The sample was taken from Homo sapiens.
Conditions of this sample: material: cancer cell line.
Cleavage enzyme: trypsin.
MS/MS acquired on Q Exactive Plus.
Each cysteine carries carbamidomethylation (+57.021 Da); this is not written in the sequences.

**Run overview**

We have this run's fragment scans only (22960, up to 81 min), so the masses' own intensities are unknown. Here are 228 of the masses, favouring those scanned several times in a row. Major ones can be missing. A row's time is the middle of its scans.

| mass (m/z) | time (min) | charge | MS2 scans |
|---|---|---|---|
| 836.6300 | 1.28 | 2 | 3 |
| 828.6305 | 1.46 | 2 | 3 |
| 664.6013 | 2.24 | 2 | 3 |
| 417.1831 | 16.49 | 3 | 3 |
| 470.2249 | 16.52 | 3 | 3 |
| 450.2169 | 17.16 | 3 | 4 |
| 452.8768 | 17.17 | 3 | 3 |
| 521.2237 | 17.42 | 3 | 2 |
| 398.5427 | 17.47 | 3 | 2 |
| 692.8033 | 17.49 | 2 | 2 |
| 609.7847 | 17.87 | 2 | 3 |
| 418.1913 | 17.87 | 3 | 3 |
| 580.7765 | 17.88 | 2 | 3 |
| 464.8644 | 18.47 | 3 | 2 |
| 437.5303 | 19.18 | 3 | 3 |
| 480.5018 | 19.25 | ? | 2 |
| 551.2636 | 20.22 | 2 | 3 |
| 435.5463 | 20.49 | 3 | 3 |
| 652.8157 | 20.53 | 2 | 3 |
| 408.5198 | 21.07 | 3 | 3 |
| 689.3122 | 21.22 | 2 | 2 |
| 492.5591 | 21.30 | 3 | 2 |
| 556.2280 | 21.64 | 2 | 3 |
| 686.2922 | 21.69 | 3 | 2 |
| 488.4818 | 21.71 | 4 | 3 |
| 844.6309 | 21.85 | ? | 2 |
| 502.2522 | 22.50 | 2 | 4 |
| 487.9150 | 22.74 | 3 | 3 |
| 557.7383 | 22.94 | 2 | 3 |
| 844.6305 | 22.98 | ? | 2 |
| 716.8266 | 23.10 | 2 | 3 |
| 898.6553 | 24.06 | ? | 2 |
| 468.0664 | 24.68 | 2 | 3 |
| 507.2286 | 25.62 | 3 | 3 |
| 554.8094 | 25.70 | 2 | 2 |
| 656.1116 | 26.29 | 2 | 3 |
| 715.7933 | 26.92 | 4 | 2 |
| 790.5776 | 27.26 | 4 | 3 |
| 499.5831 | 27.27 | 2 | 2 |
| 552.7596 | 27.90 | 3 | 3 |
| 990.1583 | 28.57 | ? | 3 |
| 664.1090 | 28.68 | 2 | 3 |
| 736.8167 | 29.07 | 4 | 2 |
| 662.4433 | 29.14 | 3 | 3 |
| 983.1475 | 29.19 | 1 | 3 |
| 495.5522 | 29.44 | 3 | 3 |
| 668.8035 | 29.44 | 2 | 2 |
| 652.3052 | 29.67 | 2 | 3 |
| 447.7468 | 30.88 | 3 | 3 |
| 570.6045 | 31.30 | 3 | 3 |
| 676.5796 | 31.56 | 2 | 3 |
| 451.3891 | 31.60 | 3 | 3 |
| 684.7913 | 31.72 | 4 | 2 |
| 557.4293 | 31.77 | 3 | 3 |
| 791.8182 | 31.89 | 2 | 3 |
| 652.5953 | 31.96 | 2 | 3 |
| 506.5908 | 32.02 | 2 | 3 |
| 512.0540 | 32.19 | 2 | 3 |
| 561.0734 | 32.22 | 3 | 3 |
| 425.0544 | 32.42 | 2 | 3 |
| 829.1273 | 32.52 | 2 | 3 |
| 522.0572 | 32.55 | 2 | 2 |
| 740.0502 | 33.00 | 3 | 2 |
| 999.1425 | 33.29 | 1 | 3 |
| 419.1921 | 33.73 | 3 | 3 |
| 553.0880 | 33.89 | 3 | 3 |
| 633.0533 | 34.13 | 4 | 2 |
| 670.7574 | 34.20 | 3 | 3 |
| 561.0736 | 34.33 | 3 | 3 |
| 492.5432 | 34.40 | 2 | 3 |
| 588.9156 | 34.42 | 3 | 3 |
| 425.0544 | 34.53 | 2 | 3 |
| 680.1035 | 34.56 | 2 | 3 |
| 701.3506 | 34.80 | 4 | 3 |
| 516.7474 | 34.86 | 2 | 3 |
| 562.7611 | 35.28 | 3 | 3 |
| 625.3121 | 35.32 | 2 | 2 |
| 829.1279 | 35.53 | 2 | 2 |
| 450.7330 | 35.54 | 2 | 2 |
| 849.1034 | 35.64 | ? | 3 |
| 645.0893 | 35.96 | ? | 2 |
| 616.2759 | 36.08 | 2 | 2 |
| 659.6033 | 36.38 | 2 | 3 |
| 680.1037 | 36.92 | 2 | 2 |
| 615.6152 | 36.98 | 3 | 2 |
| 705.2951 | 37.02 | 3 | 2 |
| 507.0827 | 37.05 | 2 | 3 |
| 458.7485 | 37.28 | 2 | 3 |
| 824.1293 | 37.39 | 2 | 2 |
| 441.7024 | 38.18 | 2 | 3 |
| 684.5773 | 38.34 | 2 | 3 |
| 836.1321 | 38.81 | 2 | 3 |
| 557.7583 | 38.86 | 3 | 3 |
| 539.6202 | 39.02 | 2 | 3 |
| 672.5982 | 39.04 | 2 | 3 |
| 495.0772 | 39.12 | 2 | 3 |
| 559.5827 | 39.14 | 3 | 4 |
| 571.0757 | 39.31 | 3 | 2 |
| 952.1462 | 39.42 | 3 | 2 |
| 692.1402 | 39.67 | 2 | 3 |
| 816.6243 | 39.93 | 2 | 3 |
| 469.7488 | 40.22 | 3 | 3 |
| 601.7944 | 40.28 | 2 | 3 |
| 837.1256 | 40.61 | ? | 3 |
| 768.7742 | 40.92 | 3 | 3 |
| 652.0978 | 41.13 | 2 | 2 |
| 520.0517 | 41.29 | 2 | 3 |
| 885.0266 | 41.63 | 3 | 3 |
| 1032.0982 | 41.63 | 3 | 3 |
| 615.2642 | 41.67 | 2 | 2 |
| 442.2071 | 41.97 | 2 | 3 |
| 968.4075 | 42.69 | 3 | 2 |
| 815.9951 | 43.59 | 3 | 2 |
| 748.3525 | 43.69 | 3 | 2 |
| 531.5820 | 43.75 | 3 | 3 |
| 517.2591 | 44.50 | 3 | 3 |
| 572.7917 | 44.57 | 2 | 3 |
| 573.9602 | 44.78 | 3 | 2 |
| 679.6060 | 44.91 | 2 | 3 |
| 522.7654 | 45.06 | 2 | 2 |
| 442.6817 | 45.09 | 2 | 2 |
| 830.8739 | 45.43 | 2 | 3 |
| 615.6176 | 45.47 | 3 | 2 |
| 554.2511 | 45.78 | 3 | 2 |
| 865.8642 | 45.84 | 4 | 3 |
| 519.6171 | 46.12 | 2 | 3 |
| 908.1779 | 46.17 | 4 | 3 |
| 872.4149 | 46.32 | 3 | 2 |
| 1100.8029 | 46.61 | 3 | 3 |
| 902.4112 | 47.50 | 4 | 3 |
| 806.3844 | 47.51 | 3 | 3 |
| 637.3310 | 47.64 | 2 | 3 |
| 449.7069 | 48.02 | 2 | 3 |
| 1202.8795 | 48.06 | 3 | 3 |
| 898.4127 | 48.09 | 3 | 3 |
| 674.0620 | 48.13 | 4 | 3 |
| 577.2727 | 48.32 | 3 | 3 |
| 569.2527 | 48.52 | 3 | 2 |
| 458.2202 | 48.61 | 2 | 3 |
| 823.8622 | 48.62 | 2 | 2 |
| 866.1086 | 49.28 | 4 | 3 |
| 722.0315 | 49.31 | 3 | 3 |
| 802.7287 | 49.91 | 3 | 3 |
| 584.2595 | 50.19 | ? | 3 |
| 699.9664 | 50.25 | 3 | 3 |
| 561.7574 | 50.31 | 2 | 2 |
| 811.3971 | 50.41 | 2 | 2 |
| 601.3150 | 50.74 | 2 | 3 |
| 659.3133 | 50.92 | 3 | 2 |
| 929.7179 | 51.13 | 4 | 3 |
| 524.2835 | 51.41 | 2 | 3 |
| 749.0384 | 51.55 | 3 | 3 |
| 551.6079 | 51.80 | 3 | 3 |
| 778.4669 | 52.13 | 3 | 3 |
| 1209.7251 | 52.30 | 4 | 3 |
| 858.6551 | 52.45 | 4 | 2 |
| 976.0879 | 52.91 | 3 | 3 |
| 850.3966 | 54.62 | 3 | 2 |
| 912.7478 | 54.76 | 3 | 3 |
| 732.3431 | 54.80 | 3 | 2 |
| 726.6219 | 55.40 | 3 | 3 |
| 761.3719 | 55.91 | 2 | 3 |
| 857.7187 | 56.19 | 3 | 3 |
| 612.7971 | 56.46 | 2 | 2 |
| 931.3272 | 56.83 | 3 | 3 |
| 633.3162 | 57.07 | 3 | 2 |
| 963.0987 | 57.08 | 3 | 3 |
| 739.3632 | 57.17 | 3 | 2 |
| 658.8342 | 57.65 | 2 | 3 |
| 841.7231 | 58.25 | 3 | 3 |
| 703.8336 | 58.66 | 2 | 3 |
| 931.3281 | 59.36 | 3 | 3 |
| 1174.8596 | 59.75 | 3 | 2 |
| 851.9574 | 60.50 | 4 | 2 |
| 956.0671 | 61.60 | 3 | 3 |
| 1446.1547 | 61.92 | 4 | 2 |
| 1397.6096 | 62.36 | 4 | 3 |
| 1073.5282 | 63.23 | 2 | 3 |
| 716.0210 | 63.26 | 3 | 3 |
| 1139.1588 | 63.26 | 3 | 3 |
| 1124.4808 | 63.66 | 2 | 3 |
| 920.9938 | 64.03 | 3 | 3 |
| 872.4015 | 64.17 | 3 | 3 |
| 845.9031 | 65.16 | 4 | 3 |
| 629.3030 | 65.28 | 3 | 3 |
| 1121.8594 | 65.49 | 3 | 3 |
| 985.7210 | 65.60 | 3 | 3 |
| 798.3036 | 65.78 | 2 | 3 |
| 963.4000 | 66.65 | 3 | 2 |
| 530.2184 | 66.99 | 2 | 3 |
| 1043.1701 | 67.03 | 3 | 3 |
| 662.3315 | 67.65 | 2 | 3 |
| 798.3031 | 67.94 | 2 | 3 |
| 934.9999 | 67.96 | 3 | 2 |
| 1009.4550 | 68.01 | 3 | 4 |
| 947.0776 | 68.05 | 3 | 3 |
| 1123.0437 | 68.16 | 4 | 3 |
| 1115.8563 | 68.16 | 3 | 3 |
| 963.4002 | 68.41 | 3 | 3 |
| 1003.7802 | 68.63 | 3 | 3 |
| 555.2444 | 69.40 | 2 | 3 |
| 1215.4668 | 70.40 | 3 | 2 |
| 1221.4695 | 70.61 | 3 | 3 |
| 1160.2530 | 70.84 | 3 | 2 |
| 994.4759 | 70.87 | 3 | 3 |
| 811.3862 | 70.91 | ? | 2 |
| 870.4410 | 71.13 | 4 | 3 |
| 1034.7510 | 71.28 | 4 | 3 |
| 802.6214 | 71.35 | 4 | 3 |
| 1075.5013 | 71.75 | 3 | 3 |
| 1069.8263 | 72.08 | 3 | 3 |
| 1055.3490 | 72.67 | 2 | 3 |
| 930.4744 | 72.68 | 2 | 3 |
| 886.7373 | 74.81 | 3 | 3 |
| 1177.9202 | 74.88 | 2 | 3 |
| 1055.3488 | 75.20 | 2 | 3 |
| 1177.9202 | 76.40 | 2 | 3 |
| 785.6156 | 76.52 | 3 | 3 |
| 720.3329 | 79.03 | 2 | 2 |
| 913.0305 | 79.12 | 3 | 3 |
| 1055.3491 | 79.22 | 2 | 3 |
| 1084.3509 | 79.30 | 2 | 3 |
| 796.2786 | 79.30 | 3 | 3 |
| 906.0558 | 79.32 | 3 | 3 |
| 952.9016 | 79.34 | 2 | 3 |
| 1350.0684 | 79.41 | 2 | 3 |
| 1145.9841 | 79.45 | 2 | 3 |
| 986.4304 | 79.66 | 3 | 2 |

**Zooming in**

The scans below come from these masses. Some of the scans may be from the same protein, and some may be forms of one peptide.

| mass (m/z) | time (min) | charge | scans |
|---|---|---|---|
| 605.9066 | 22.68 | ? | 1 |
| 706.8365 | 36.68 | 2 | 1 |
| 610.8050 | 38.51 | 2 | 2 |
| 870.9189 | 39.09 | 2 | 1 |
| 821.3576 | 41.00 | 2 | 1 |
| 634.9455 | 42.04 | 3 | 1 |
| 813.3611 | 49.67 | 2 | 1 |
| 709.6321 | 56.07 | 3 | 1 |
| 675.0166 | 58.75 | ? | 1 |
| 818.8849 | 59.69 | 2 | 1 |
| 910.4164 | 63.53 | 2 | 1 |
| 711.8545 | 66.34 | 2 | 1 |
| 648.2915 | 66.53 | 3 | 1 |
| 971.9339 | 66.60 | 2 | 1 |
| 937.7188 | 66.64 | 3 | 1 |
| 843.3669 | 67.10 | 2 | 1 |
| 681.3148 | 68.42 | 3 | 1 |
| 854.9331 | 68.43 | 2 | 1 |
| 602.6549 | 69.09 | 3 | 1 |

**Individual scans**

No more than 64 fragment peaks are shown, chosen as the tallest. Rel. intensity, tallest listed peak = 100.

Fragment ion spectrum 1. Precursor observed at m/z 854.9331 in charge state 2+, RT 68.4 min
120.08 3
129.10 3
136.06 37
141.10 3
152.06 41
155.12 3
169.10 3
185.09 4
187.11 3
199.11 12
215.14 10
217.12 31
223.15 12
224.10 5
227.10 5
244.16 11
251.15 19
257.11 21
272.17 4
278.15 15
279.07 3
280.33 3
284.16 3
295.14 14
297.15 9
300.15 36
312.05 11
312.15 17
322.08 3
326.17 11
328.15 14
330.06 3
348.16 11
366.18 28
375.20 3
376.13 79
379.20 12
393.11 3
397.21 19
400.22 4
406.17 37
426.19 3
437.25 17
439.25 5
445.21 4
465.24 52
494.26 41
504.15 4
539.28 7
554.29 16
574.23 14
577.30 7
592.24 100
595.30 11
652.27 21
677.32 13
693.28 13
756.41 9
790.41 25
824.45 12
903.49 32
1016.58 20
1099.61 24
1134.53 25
Fragment ions: 217.12 y2 +PT | 592.24 y5 +PPT(ph) | 693.28 y6 +T | 251.15 b2 +HL | 366.18 b3 +D | 465.24 b4 +V | 677.32 b6 +PD | 790.41 b7 +I | 903.49 b8 +I | 1016.58 b9 +I | 199.11 y2-H2O | 300.15 y3-H3PO4 | 397.21 y4-H3PO4 | 494.26 y5-H3PO4 | 574.23 y5-H2O | 595.30 y6-H3PO4 | 348.16 b3-H2O | 1099.61 b10-H2O | 223.15 a2 | 437.25 a4 | 215.14 internal IT | 279.07 internal PT(ph) | 312.15 internal DVP | 326.17 internal PDI | 376.13 internal PPT(ph) | 439.25 internal PDII
Leading candidate: HLDVPDIIITPPT(ph)PT
Probability correct: 98%
Source protein: Uncharacterized protein C16orf74 (C16orf74, Q96GX8)

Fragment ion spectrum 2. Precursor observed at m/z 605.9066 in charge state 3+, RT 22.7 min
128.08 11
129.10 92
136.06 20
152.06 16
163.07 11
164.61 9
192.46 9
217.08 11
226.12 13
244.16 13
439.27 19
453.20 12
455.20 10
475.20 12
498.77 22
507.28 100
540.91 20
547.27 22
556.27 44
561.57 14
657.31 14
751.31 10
Fragment ions: 163.07 y2 +SG | 751.31 y7 | 453.20 y9^2+ +PG | 657.31 b5
Leading candidate: KFDHESS(ph)PGTDEDKSG
Probability correct: 70%
Not ruled out: KFDHES(ph)SPGTDEDKSG 20%
Source protein: Peptidyl-prolyl cis-trans isomerase G (PPIG, Q13427)

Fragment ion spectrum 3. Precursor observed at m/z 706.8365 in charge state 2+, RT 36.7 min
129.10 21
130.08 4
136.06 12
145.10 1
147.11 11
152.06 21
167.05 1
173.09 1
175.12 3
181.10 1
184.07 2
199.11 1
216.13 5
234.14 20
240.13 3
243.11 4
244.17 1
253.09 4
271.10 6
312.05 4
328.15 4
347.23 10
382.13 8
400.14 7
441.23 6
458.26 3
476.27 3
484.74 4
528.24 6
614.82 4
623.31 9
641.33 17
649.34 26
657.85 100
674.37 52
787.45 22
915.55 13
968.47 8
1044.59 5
Fragment ions: 147.11 y1 +K | 234.14 y2 +S | 347.23 y3 +L | 476.27 y4 +E | 674.37 y6 +PT | 787.45 y7 +L | 915.55 y8 +K | 1044.59 y9 +E | 129.10 y1-H2O | 130.08 y1-NH3 | 216.13 y2-H2O | 458.26 y4-H2O | 184.07 b2-H3PO4 | 271.10 b3-H3PO4 | 400.14 b4-H3PO4 | 528.24 b5-H3PO4 | 641.33 b6-H3PO4 | 968.47 b9-H3PO4 | 484.74 b9-H3PO4^2+ | 657.85 precursor-H3PO4^2+ | 181.10 internal PT-H2O | 199.11 internal PT | 328.15 internal PTE | 441.23 internal LPTE
Leading candidate: NS(ph)SEKLPTELSK
Probability correct: 75%
Not ruled out: NSS(ph)EKLPTELSK 20%
Source protein: Coilin (COIL, P38432)

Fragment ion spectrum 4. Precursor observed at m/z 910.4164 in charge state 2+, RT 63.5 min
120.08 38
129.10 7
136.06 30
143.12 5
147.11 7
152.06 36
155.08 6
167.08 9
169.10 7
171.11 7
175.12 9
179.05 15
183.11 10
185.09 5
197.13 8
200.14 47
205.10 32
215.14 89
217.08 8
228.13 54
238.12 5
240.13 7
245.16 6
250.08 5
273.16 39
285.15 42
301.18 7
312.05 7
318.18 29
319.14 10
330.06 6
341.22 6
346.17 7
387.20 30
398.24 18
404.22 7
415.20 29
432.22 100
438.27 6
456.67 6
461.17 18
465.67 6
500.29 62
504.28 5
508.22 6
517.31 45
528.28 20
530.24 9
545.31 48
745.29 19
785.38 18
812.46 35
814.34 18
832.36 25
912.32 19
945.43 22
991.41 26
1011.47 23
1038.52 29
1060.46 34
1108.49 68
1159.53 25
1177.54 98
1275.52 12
Fragment ions: 785.38 y7 | 1011.47 y9 +PE | 1275.52 y11 +PS(ph) | 205.10 b2 +FG | 318.18 b3 +I | 432.22 b4 +N | 545.31 b5 +I | 1177.54 y11-H3PO4 | 415.20 b4-NH3 | 528.28 b5-NH3 | 517.31 a5 | 285.15 internal GIN | 341.22 internal INI | 398.24 internal GINI | 438.27 internal INIP | 120.08 F immonium
Leading candidate: FGINIPS(ph)PEHSNTIDV
Probability correct: 90%
Source protein: E3 ubiquitin-protein ligase MSL2 (MSL2, Q9HCI7)

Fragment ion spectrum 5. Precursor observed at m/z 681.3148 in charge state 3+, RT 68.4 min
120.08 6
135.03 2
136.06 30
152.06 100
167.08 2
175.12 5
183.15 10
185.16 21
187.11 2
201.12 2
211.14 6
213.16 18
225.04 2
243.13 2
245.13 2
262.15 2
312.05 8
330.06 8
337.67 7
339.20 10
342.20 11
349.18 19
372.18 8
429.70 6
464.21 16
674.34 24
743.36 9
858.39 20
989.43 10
Fragment ions: 175.12 y1 +R | 262.15 y2 +S | 349.18 y3 +S | 464.21 y4 +D | 674.34 y6 +PL | 337.67 y6^2+ | 213.16 b2 +VL | 342.20 b3 +E | 245.13 y2-NH3 | 743.36 y7-H3PO4 | 372.18 y7-H3PO4^2+ | 858.39 y8-H3PO4 | 429.70 y8-H3PO4^2+ | 989.43 y9-H3PO4 | 185.16 a2 | 183.15 internal PL-CO | 211.14 internal PL | 243.13 internal LE | 339.20 internal PLQ | 120.08 F immonium
Leading candidate: VLEFPLQQMDS(ph)PLDSSR
Probability correct: 99%
Source protein: Translation initiation factor eIF2B subunit epsilon (EIF2B5, Q13144)

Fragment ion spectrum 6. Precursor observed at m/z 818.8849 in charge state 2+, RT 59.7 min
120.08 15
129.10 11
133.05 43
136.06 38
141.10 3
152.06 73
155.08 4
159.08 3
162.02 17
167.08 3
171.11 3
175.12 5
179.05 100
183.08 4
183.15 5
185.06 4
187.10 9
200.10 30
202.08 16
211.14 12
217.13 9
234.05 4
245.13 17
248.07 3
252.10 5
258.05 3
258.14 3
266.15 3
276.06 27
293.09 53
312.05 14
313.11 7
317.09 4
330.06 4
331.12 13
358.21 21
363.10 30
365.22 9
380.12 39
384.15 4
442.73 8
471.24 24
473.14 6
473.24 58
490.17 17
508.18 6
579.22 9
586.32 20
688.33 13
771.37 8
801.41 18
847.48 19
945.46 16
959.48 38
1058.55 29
Fragment ions: 179.05 y1 +C | 293.09 y2 +N | 380.12 y3 +S | 508.18 y4 +Q | 579.22 y5 +A | 211.14 b2 +LP | 358.21 b3 +F | 586.32 b5 +LD | 801.41 b7 +SQ | 959.48 b9 +TG | 1058.55 b10 +V | 276.06 y2-NH3 | 363.10 y3-NH3 | 490.17 y4-H2O | 183.15 a2 | 159.08 internal TG | 171.11 internal VA | 200.10 internal AQ | 202.08 internal SN | 217.13 internal PF-CO | 245.13 internal PF | 258.14 internal TGV | 313.11 internal DSQ-H2O | 331.12 internal DSQ | 473.24 internal PFLD | 688.33 internal PFLDSQ | 120.08 F immonium
Leading candidate: LPFLDSQTGVAQSNC
Probability correct: 98%
Source protein: Zinc finger protein ubi-d4 (DPF2, Q92785)

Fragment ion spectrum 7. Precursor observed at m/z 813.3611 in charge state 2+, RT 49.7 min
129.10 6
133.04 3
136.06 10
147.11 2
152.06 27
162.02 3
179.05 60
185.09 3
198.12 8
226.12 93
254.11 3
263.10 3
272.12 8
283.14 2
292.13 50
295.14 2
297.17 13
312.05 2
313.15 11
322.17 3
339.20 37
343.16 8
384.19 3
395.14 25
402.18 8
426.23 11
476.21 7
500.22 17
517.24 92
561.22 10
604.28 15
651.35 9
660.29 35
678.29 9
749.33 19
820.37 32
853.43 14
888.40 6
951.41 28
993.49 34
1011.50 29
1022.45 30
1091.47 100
Fragment ions: 179.05 y1 +C | 292.13 y2 +L | 517.24 y4 +PQ | 604.28 y5 +S | 395.14 b3 +ARS(ph) | 678.29 b6 +PSV | 749.33 b7 +A | 820.37 b8 +A | 951.41 b9 +M | 476.21 b9^2+ | 1022.45 b10 +A | 500.22 y4-NH3 | 297.17 b3-H3PO4 | 561.22 b5-H2O | 660.29 b6-H2O | 651.35 b7-H3PO4 | 402.18 b8-NH3^2+ | 853.43 b9-H3PO4 | 1011.50 b11-H3PO4 | 1091.47 b11-H2O | 185.09 internal PS | 198.12 internal PQ-CO | 226.12 internal PQ | 295.14 internal SPQ-H2O | 313.15 internal SPQ | 339.20 internal PQL | 384.19 internal ASPQ | 426.23 internal SPQL | 133.04 C(cam) immonium
Leading candidate: ARS(ph)PSVAAMASPQLC
Probability correct: 99%
Source protein: Isoform 2 of 3-mercaptopyruvate sulfurtransferase (MPST, P25325-2)

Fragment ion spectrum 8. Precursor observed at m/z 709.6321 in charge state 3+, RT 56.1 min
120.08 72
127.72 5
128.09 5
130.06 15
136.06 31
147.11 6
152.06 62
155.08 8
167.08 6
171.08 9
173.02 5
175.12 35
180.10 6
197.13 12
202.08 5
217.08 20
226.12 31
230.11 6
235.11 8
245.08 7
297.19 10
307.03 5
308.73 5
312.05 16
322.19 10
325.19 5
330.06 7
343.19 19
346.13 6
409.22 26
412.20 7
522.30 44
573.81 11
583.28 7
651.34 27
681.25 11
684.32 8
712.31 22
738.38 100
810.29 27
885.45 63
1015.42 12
Fragment ions: 175.12 y1 +R | 322.19 y2 +F | 409.22 y3 +S | 522.30 y4 +L | 651.34 y5 +E | 738.38 y6 +S | 885.45 y7 +F | 343.19 b2 +RW | 681.25 b5 +S(ph)GN | 810.29 b6 +E | 412.20 b3-H3PO4 | 583.28 b5-H3PO4 | 712.31 b6-H3PO4 | 1015.42 b9-H3PO4 | 217.08 internal ES | 235.11 internal FS | 245.08 internal DE | 120.08 F immonium
Leading candidate: RWS(ph)GNESTDEFSELSFR
Probability correct: 99%
Source protein: Leucine-rich repeat and calponin homology domain-containing protein 4 (LRCH4, O75427)

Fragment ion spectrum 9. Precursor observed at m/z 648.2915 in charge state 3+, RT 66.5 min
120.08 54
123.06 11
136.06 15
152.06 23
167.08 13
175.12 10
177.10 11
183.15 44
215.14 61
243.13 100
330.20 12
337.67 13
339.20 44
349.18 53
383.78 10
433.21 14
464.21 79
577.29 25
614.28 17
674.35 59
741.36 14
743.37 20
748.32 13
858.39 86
Compared with scan 5, this peptide measures about 99.07 Da lighter. Shared peaks include that scan's y1, y3, y4, y6 and y6^2+. Shifted by that mass: that scan's b3 to 243.13 (b2 here).
Fragment ions: 175.12 y1 +R | 349.18 y3 +SS | 464.21 y4 +D | 577.29 y5 +L | 674.35 y6 +P | 337.67 y6^2+ | 243.13 b2 +LE | 743.37 y7-H3PO4 | 858.39 y8-H3PO4 | 215.14 a2 | 339.20 internal PLQ | 120.08 F immonium
Leading candidate: LEFPLQQMDS(ph)PLDSSR
Probability correct: 99%
Source protein: Translation initiation factor eIF2B subunit epsilon (EIF2B5, Q13144)

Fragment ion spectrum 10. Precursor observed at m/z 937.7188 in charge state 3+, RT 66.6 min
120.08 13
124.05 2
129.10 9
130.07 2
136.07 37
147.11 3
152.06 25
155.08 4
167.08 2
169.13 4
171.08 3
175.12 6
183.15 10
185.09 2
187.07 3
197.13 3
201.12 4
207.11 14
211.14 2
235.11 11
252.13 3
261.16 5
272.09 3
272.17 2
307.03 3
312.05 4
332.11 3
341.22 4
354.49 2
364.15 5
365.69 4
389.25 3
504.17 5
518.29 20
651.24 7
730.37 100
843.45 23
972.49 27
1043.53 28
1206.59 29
Fragment ions: 175.12 y1 +R | 389.25 y3 +TL | 518.29 y4 +E | 730.37 y6 +PD | 365.69 y6^2+ | 843.45 y7 +I | 972.49 y8 +E | 1043.53 y9 +A | 1206.59 y10 +Y | 183.15 internal IP-CO | 201.12 internal LS | 207.11 internal YA-CO | 211.14 internal IP | 235.11 internal YA | 364.15 internal YAE
Leading candidate: S(ph)HLSESCSIES(ph)DIYAEIPDETLR
Probability correct: 30%
Not ruled out: SHLS(ph)ESCSIES(ph)DIYAEIPDETLR 10%; S(ph)HLSESCS(ph)IESDIYAEIPDETLR 10%; SHLSES(ph)CSIES(ph)DIYAEIPDETLR 5%
Source protein: Protein-tyrosine kinase 2-beta (PTK2B, Q14289), if the peptide is right

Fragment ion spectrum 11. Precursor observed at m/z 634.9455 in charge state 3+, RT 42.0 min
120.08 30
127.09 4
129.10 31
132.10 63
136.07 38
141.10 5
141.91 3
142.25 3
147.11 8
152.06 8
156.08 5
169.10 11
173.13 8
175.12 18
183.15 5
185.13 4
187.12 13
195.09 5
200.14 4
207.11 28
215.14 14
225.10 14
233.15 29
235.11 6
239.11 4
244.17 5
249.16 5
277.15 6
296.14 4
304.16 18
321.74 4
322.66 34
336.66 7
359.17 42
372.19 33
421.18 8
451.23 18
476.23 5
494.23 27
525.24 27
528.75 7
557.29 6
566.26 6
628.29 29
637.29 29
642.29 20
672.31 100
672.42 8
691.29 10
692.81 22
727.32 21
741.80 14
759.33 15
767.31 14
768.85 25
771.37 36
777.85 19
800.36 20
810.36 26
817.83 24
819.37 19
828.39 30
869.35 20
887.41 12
Fragment ions: 132.10 y1 +L | 233.15 y2 +T | 359.17 b3 +DSR | 869.35 b7 | 741.80 b14^2+ | 215.14 y2-H2O | 525.24 b5-H3PO4 | 672.31 b6-H3PO4 | 336.66 b6-H3PO4^2+ | 771.37 b7-H3PO4 | 828.39 b8-H3PO4 | 642.29 b13-H3PO4^2+ | 692.81 b14-H3PO4^2+ | 195.09 internal GH | 239.11 internal HT | 296.14 internal GHT | 120.08 F immonium
Leading candidate: DSRPS(ph)FVGSSSGHTSTTL
Probability correct: 95%
Source protein: C-X-C chemokine receptor type 2 (CXCR2, P25025)

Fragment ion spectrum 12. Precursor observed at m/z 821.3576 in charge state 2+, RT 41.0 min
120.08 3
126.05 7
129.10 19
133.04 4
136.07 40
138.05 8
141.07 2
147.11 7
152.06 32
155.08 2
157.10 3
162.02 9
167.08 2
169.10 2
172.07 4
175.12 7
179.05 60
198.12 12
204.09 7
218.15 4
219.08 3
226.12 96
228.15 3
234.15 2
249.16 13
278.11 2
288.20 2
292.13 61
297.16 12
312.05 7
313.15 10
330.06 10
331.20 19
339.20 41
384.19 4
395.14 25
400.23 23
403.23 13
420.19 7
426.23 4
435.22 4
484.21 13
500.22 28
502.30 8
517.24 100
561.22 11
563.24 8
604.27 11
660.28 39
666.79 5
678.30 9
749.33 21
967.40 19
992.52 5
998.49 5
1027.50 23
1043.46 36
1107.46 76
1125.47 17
Relative to scan 7, the neutral mass is about 15.99 Da heavier. Shared peaks include that scan's b3, b6, b7, y1, y2, y4 and y5. Moved by the same mass, divided by the ion's charge: that scan's b9 to 967.40, b9^2+ to 484.21.
Fragment ions: 179.05 y1 +C | 292.13 y2 +L | 420.19 y3 +Q | 517.24 y4 +P | 604.27 y5 +S | 228.15 b2 +AR | 395.14 b3 +S(ph) | 678.30 b6 +PSV | 749.33 b7 +A | 967.40 b9 +AM(ox) | 484.21 b9^2+ | 1125.47 b11 +AS | 563.24 b11^2+ | 500.22 y4-NH3 | 297.16 b3-H3PO4 | 561.22 b5-H2O | 660.28 b6-H2O | 435.22 b9-H3PO4^2+ | 1027.50 b11-H3PO4 | 1107.46 b11-H2O | 666.79 b13-H2O^2+ | 198.12 internal PQ-CO | 219.08 internal AM(ox) | 226.12 internal PQ | 313.15 internal SPQ | 339.20 internal PQL | 384.19 internal ASPQ | 426.23 internal SPQL | 133.04 C(cam) immonium
Leading candidate: ARS(ph)PSVAAM(ox)ASPQLC
Probability correct: 99%
Source protein: Isoform 2 of 3-mercaptopyruvate sulfurtransferase (MPST, P25325-2)

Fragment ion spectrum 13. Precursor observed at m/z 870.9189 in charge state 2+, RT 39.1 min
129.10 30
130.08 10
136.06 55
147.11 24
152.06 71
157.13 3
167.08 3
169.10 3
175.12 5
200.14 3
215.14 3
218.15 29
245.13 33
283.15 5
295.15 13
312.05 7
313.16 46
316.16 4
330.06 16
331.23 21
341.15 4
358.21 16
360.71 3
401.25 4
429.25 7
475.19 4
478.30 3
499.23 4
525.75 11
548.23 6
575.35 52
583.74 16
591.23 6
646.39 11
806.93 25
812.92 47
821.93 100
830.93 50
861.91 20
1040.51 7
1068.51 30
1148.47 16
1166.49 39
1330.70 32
Fragment ions: 147.11 y1 +K | 218.15 y2 +A | 331.23 y3 +I | 478.30 y4 +F | 575.35 y5 +P | 646.39 y6 +A | 1330.70 y12 | 548.23 b9^2+ | 1166.49 b10 +A | 583.74 b10^2+ | 129.10 y1-H2O | 130.08 y1-NH3 | 200.14 y2-H2O | 429.25 y8-H2O^2+ | 313.16 b3-H3PO4 | 591.23 b5-H2O | 475.19 b8-H2O^2+ | 499.23 b9-H3PO4^2+ | 1068.51 b10-H3PO4 | 1148.47 b10-H2O | 821.93 precursor-H3PO4^2+ | 861.91 precursor-H2O^2+ | 169.10 internal AP | 245.13 internal PF | 316.16 internal APF | 358.21 internal PFI
Leading candidate: RSS(ph)PTQETQAPFIAK
Probability correct: 85%
Not ruled out: RS(ph)SPTQETQAPFIAK 10%
Source protein: Isoform 5 of Zinc finger protein 185 (ZNF185, O15231-5)

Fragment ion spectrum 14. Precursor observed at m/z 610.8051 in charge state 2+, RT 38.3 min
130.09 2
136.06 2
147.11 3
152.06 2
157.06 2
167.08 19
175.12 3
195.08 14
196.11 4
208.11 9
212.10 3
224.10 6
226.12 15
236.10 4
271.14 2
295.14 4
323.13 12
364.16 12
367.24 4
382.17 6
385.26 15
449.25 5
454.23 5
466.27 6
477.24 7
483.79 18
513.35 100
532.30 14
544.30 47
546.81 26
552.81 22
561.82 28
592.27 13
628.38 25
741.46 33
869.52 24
Fragment ions: 147.11 y1 +K | 513.35 y4 +PLR | 628.38 y5 +D | 741.46 y6 +L | 869.52 y7 +Q | 483.79 y8^2+ +P | 130.09 y1-NH3 | 157.06 b2-H3PO4 | 382.17 b4-H3PO4 | 561.82 precursor-H3PO4^2+ | 226.12 internal PQ | 367.24 internal PLR | 454.23 internal PQLD
Leading candidate: SS(ph)PQLDPLRK
Probability correct: 55%
Not ruled out: S(ph)SPQLDPLRK 40%
Source protein: Protein LSM14 homolog A (LSM14A, Q8ND56)

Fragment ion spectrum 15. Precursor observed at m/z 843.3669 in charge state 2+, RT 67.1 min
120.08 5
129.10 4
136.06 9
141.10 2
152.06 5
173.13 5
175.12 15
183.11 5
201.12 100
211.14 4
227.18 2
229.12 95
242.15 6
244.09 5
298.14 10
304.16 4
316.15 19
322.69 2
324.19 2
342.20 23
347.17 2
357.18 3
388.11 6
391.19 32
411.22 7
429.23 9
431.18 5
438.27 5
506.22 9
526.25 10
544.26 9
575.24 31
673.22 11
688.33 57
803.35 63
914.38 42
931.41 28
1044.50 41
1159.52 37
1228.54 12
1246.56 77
Fragment ions: 175.12 y1 +R | 304.16 y2 +E | 391.19 y3 +S | 506.22 y4 +D | 673.22 y5 +S(ph) | 229.12 b2 +DL | 342.20 b3 +L | 429.23 b4 +S | 544.26 b5 +D | 575.24 y5-H3PO4 | 688.33 y6-H3PO4 | 803.35 y7-H3PO4 | 931.41 y8-H3PO4 | 1044.50 y9-H3PO4 | 1159.52 y10-H3PO4 | 1246.56 y11-H3PO4 | 324.19 b3-H2O | 411.22 b4-H2O | 526.25 b5-H2O | 201.12 a2 | 227.18 internal LL | 242.15 internal LQ | 244.09 internal QD | 298.14 internal LSD-H2O | 316.15 internal LSD | 357.18 internal DLQ
Leading candidate: DLLSDLQDIS(ph)DSER
Probability correct: 99%
Source protein: Cyclin-dependent kinase 11A (CDK11A, Q9UQ88) (or a close relative)

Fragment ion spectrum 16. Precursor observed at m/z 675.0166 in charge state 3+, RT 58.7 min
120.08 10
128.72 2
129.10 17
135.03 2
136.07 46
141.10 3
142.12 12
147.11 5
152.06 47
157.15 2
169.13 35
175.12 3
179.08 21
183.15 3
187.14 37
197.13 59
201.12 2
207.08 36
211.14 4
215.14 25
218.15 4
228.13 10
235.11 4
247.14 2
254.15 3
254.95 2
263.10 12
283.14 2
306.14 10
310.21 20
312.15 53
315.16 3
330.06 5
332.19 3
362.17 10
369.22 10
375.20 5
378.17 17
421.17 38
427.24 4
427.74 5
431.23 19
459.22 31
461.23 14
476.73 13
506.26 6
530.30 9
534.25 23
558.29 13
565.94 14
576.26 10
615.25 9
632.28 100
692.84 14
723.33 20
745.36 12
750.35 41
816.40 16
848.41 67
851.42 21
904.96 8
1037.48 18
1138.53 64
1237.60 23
Fragment ions: 147.11 y1 +K | 218.15 y2 +A | 332.19 y3 +N | 461.23 y4 +E | 576.26 y5 +D | 723.33 y6 +F | 362.17 y6^2+ | 851.42 y7 +K | 1037.48 y9 +AD | 1138.53 y10 +T | 1237.60 y11 +V | 692.84 y12^2+ +F | 750.35 y13^2+ +D | 848.41 y15^2+ +PV | 565.94 y15^3+ | 904.96 y16^2+ +L | 215.14 b2 +IT | 129.10 y1-H2O | 201.12 y2-NH3 | 315.16 y3-NH3 | 197.13 b2-H2O | 310.21 b3-H2O | 187.14 a2 | 183.15 internal LP-CO | 211.14 internal LP | 235.11 internal DF-CO | 247.14 internal FV | 263.10 internal DF | 312.15 internal PVD | 459.22 internal PVDF | 558.29 internal PVDFV | 120.08 F immonium
Leading candidate: ITLPVDFVTADKFDENAK
Probability correct: 99%
Source protein: Phosphoglycerate kinase 1 (PGK1, P00558)

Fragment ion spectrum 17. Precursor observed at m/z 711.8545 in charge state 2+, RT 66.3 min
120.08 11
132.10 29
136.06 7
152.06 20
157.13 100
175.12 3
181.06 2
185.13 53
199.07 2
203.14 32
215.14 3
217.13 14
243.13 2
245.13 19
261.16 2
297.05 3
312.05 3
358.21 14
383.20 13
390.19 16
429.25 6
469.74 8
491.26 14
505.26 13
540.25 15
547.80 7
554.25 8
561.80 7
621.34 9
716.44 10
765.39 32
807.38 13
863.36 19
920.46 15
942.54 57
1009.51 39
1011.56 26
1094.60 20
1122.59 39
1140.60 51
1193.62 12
Fragment ions: 132.10 y1 +I | 203.14 y2 +A | 716.44 y6 | 942.54 y8 +PE | 185.13 b2 +AL | 863.36 b7 | 554.25 b9^2+ +PF | 1011.56 y9-H3PO4 | 1140.60 y10-H3PO4 | 765.39 b7-H3PO4 | 1009.51 b9-H3PO4 | 505.26 b9-H3PO4^2+ | 1122.59 b10-H3PO4 | 561.80 b10-H3PO4^2+ | 1193.62 b11-H3PO4 | 157.13 a2 | 215.14 internal LE-CO | 217.13 internal PF-CO | 243.13 internal LE | 245.13 internal PF | 261.16 internal FL | 297.05 internal ES(ph) | 358.21 internal PFL | 429.25 internal PFLA | 120.08 F immonium
Leading candidate: ALES(ph)PERPFLAI
Probability correct: 99%
Source protein: Phosphoglycerate kinase 1 (PGK1, P00558)

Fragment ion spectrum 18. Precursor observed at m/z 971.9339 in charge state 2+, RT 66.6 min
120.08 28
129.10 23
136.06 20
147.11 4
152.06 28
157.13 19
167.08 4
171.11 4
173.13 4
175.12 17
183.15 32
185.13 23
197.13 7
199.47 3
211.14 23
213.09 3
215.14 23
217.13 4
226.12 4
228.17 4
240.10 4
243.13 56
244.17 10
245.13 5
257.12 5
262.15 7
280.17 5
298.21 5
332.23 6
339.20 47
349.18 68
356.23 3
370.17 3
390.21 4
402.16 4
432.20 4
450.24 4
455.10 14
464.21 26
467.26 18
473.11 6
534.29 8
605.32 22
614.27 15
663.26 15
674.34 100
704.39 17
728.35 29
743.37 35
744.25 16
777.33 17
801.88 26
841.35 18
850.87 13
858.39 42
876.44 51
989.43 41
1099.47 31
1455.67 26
The same neutral mass as scan 9, at another charge and at about the same time. Recurring here: scan 9's b2, y1, y3, y4 and y6.
Fragment ions: 175.12 y1 +R | 262.15 y2 +S | 349.18 y3 +S | 464.21 y4 +D | 674.34 y6 +PL | 841.35 y7 +S(ph) | 777.33 y13^2+ | 850.87 y14^2+ +F | 243.13 b2 +LE | 390.21 b3 +F | 245.13 y2-NH3 | 743.37 y7-H3PO4 | 858.39 y8-H3PO4 | 989.43 y9-H3PO4 | 663.26 y11-H2O^2+ | 728.35 y13-H3PO4^2+ | 801.88 y14-H3PO4^2+ | 215.14 a2 | 183.15 internal PL-CO | 211.14 internal PL | 257.12 internal QQ | 339.20 internal PLQ | 467.26 internal PLQQ | 120.08 F immonium
Leading candidate: LEFPLQQMDS(ph)PLDSSR
Probability correct: 99%
Source protein: Translation initiation factor eIF2B subunit epsilon (EIF2B5, Q13144)

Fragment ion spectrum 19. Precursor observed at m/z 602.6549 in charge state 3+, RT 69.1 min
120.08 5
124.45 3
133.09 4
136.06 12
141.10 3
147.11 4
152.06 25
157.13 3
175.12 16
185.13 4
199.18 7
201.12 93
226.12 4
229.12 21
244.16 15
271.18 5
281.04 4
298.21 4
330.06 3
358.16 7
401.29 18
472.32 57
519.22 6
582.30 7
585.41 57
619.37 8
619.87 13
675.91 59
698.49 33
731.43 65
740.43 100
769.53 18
Fragment ions: 175.12 y1 +R | 401.29 y3 +LL | 472.32 y4 +A | 585.41 y5 +I | 698.49 y6 +L | 769.53 y7 +A | 229.12 b2 +DI | 358.16 b3 +E | 519.22 b8^2+ | 271.18 y2-NH3 | 619.37 y11-H3PO4^2+ | 675.91 y12-H3PO4^2+ | 740.43 y13-H3PO4^2+ | 201.12 a2 | 157.13 internal AL-CO | 185.13 internal AL | 298.21 internal ALI
Leading candidate: DIELS(ph)RNEALIALLR
Probability correct: 99%
Source protein: Plastin-2 (LCP1, P13796)

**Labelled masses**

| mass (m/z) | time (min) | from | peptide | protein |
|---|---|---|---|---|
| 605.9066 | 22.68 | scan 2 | KFDHESS(ph)PGTDEDKSG (site uncertain) | PPIG |
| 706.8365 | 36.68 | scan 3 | NS(ph)SEKLPTELSK (site uncertain) | COIL |
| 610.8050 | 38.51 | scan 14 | SS(ph)PQLDPLRK (site uncertain) | LSM14A |
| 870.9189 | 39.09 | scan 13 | RSS(ph)PTQETQAPFIAK (site uncertain) | ZNF185 |
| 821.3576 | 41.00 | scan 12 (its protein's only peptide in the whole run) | ARS(ph)PSVAAM(ox)ASPQLC | MPST (rests on one peptide) |
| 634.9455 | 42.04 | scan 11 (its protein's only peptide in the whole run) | DSRPS(ph)FVGSSSGHTSTTL | CXCR2 (rests on one peptide) |
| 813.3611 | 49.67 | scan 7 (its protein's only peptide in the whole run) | ARS(ph)PSVAAMASPQLC | MPST (rests on one peptide) |
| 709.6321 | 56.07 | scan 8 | RWS(ph)GNESTDEFSELSFR | LRCH4 |
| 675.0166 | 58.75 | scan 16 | ITLPVDFVTADKFDENAK | PGK1 |
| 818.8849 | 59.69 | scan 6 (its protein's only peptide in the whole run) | LPFLDSQTGVAQSNC | DPF2 (rests on one peptide) |
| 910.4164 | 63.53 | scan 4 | FGINIPS(ph)PEHSNTIDV | MSL2 |
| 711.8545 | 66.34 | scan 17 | ALES(ph)PERPFLAI | PGK1 |
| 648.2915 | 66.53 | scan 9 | LEFPLQQMDS(ph)PLDSSR | EIF2B5 |
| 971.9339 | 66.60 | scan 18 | LEFPLQQMDS(ph)PLDSSR | EIF2B5 |
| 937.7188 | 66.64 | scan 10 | S(ph)HLSESCSIES(ph)DIYAEIPDETLR (only a guess) | PTK2B, if the peptide is right |
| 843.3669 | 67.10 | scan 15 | DLLSDLQDIS(ph)DSER | CDK11A (or a close relative) |
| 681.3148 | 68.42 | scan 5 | VLEFPLQQMDS(ph)PLDSSR | EIF2B5 |
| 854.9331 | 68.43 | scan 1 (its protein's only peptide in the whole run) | HLDVPDIIITPPT(ph)PT | C16orf74 (rests on one peptide) |
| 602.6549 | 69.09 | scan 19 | DIELS(ph)RNEALIALLR | LCP1 |

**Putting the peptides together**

- Scans 5, 9 and 18: 2 peptides of Translation initiation factor eIF2B subunit epsilon (EIF2B5, Q13144). These scans cover residues 600-616 of its 721 residues.
- Scans 16 and 17: 2 peptides of Phosphoglycerate kinase 1 (PGK1, P00558). These scans cover residues 200-211 and 280-297 of its 417 residues.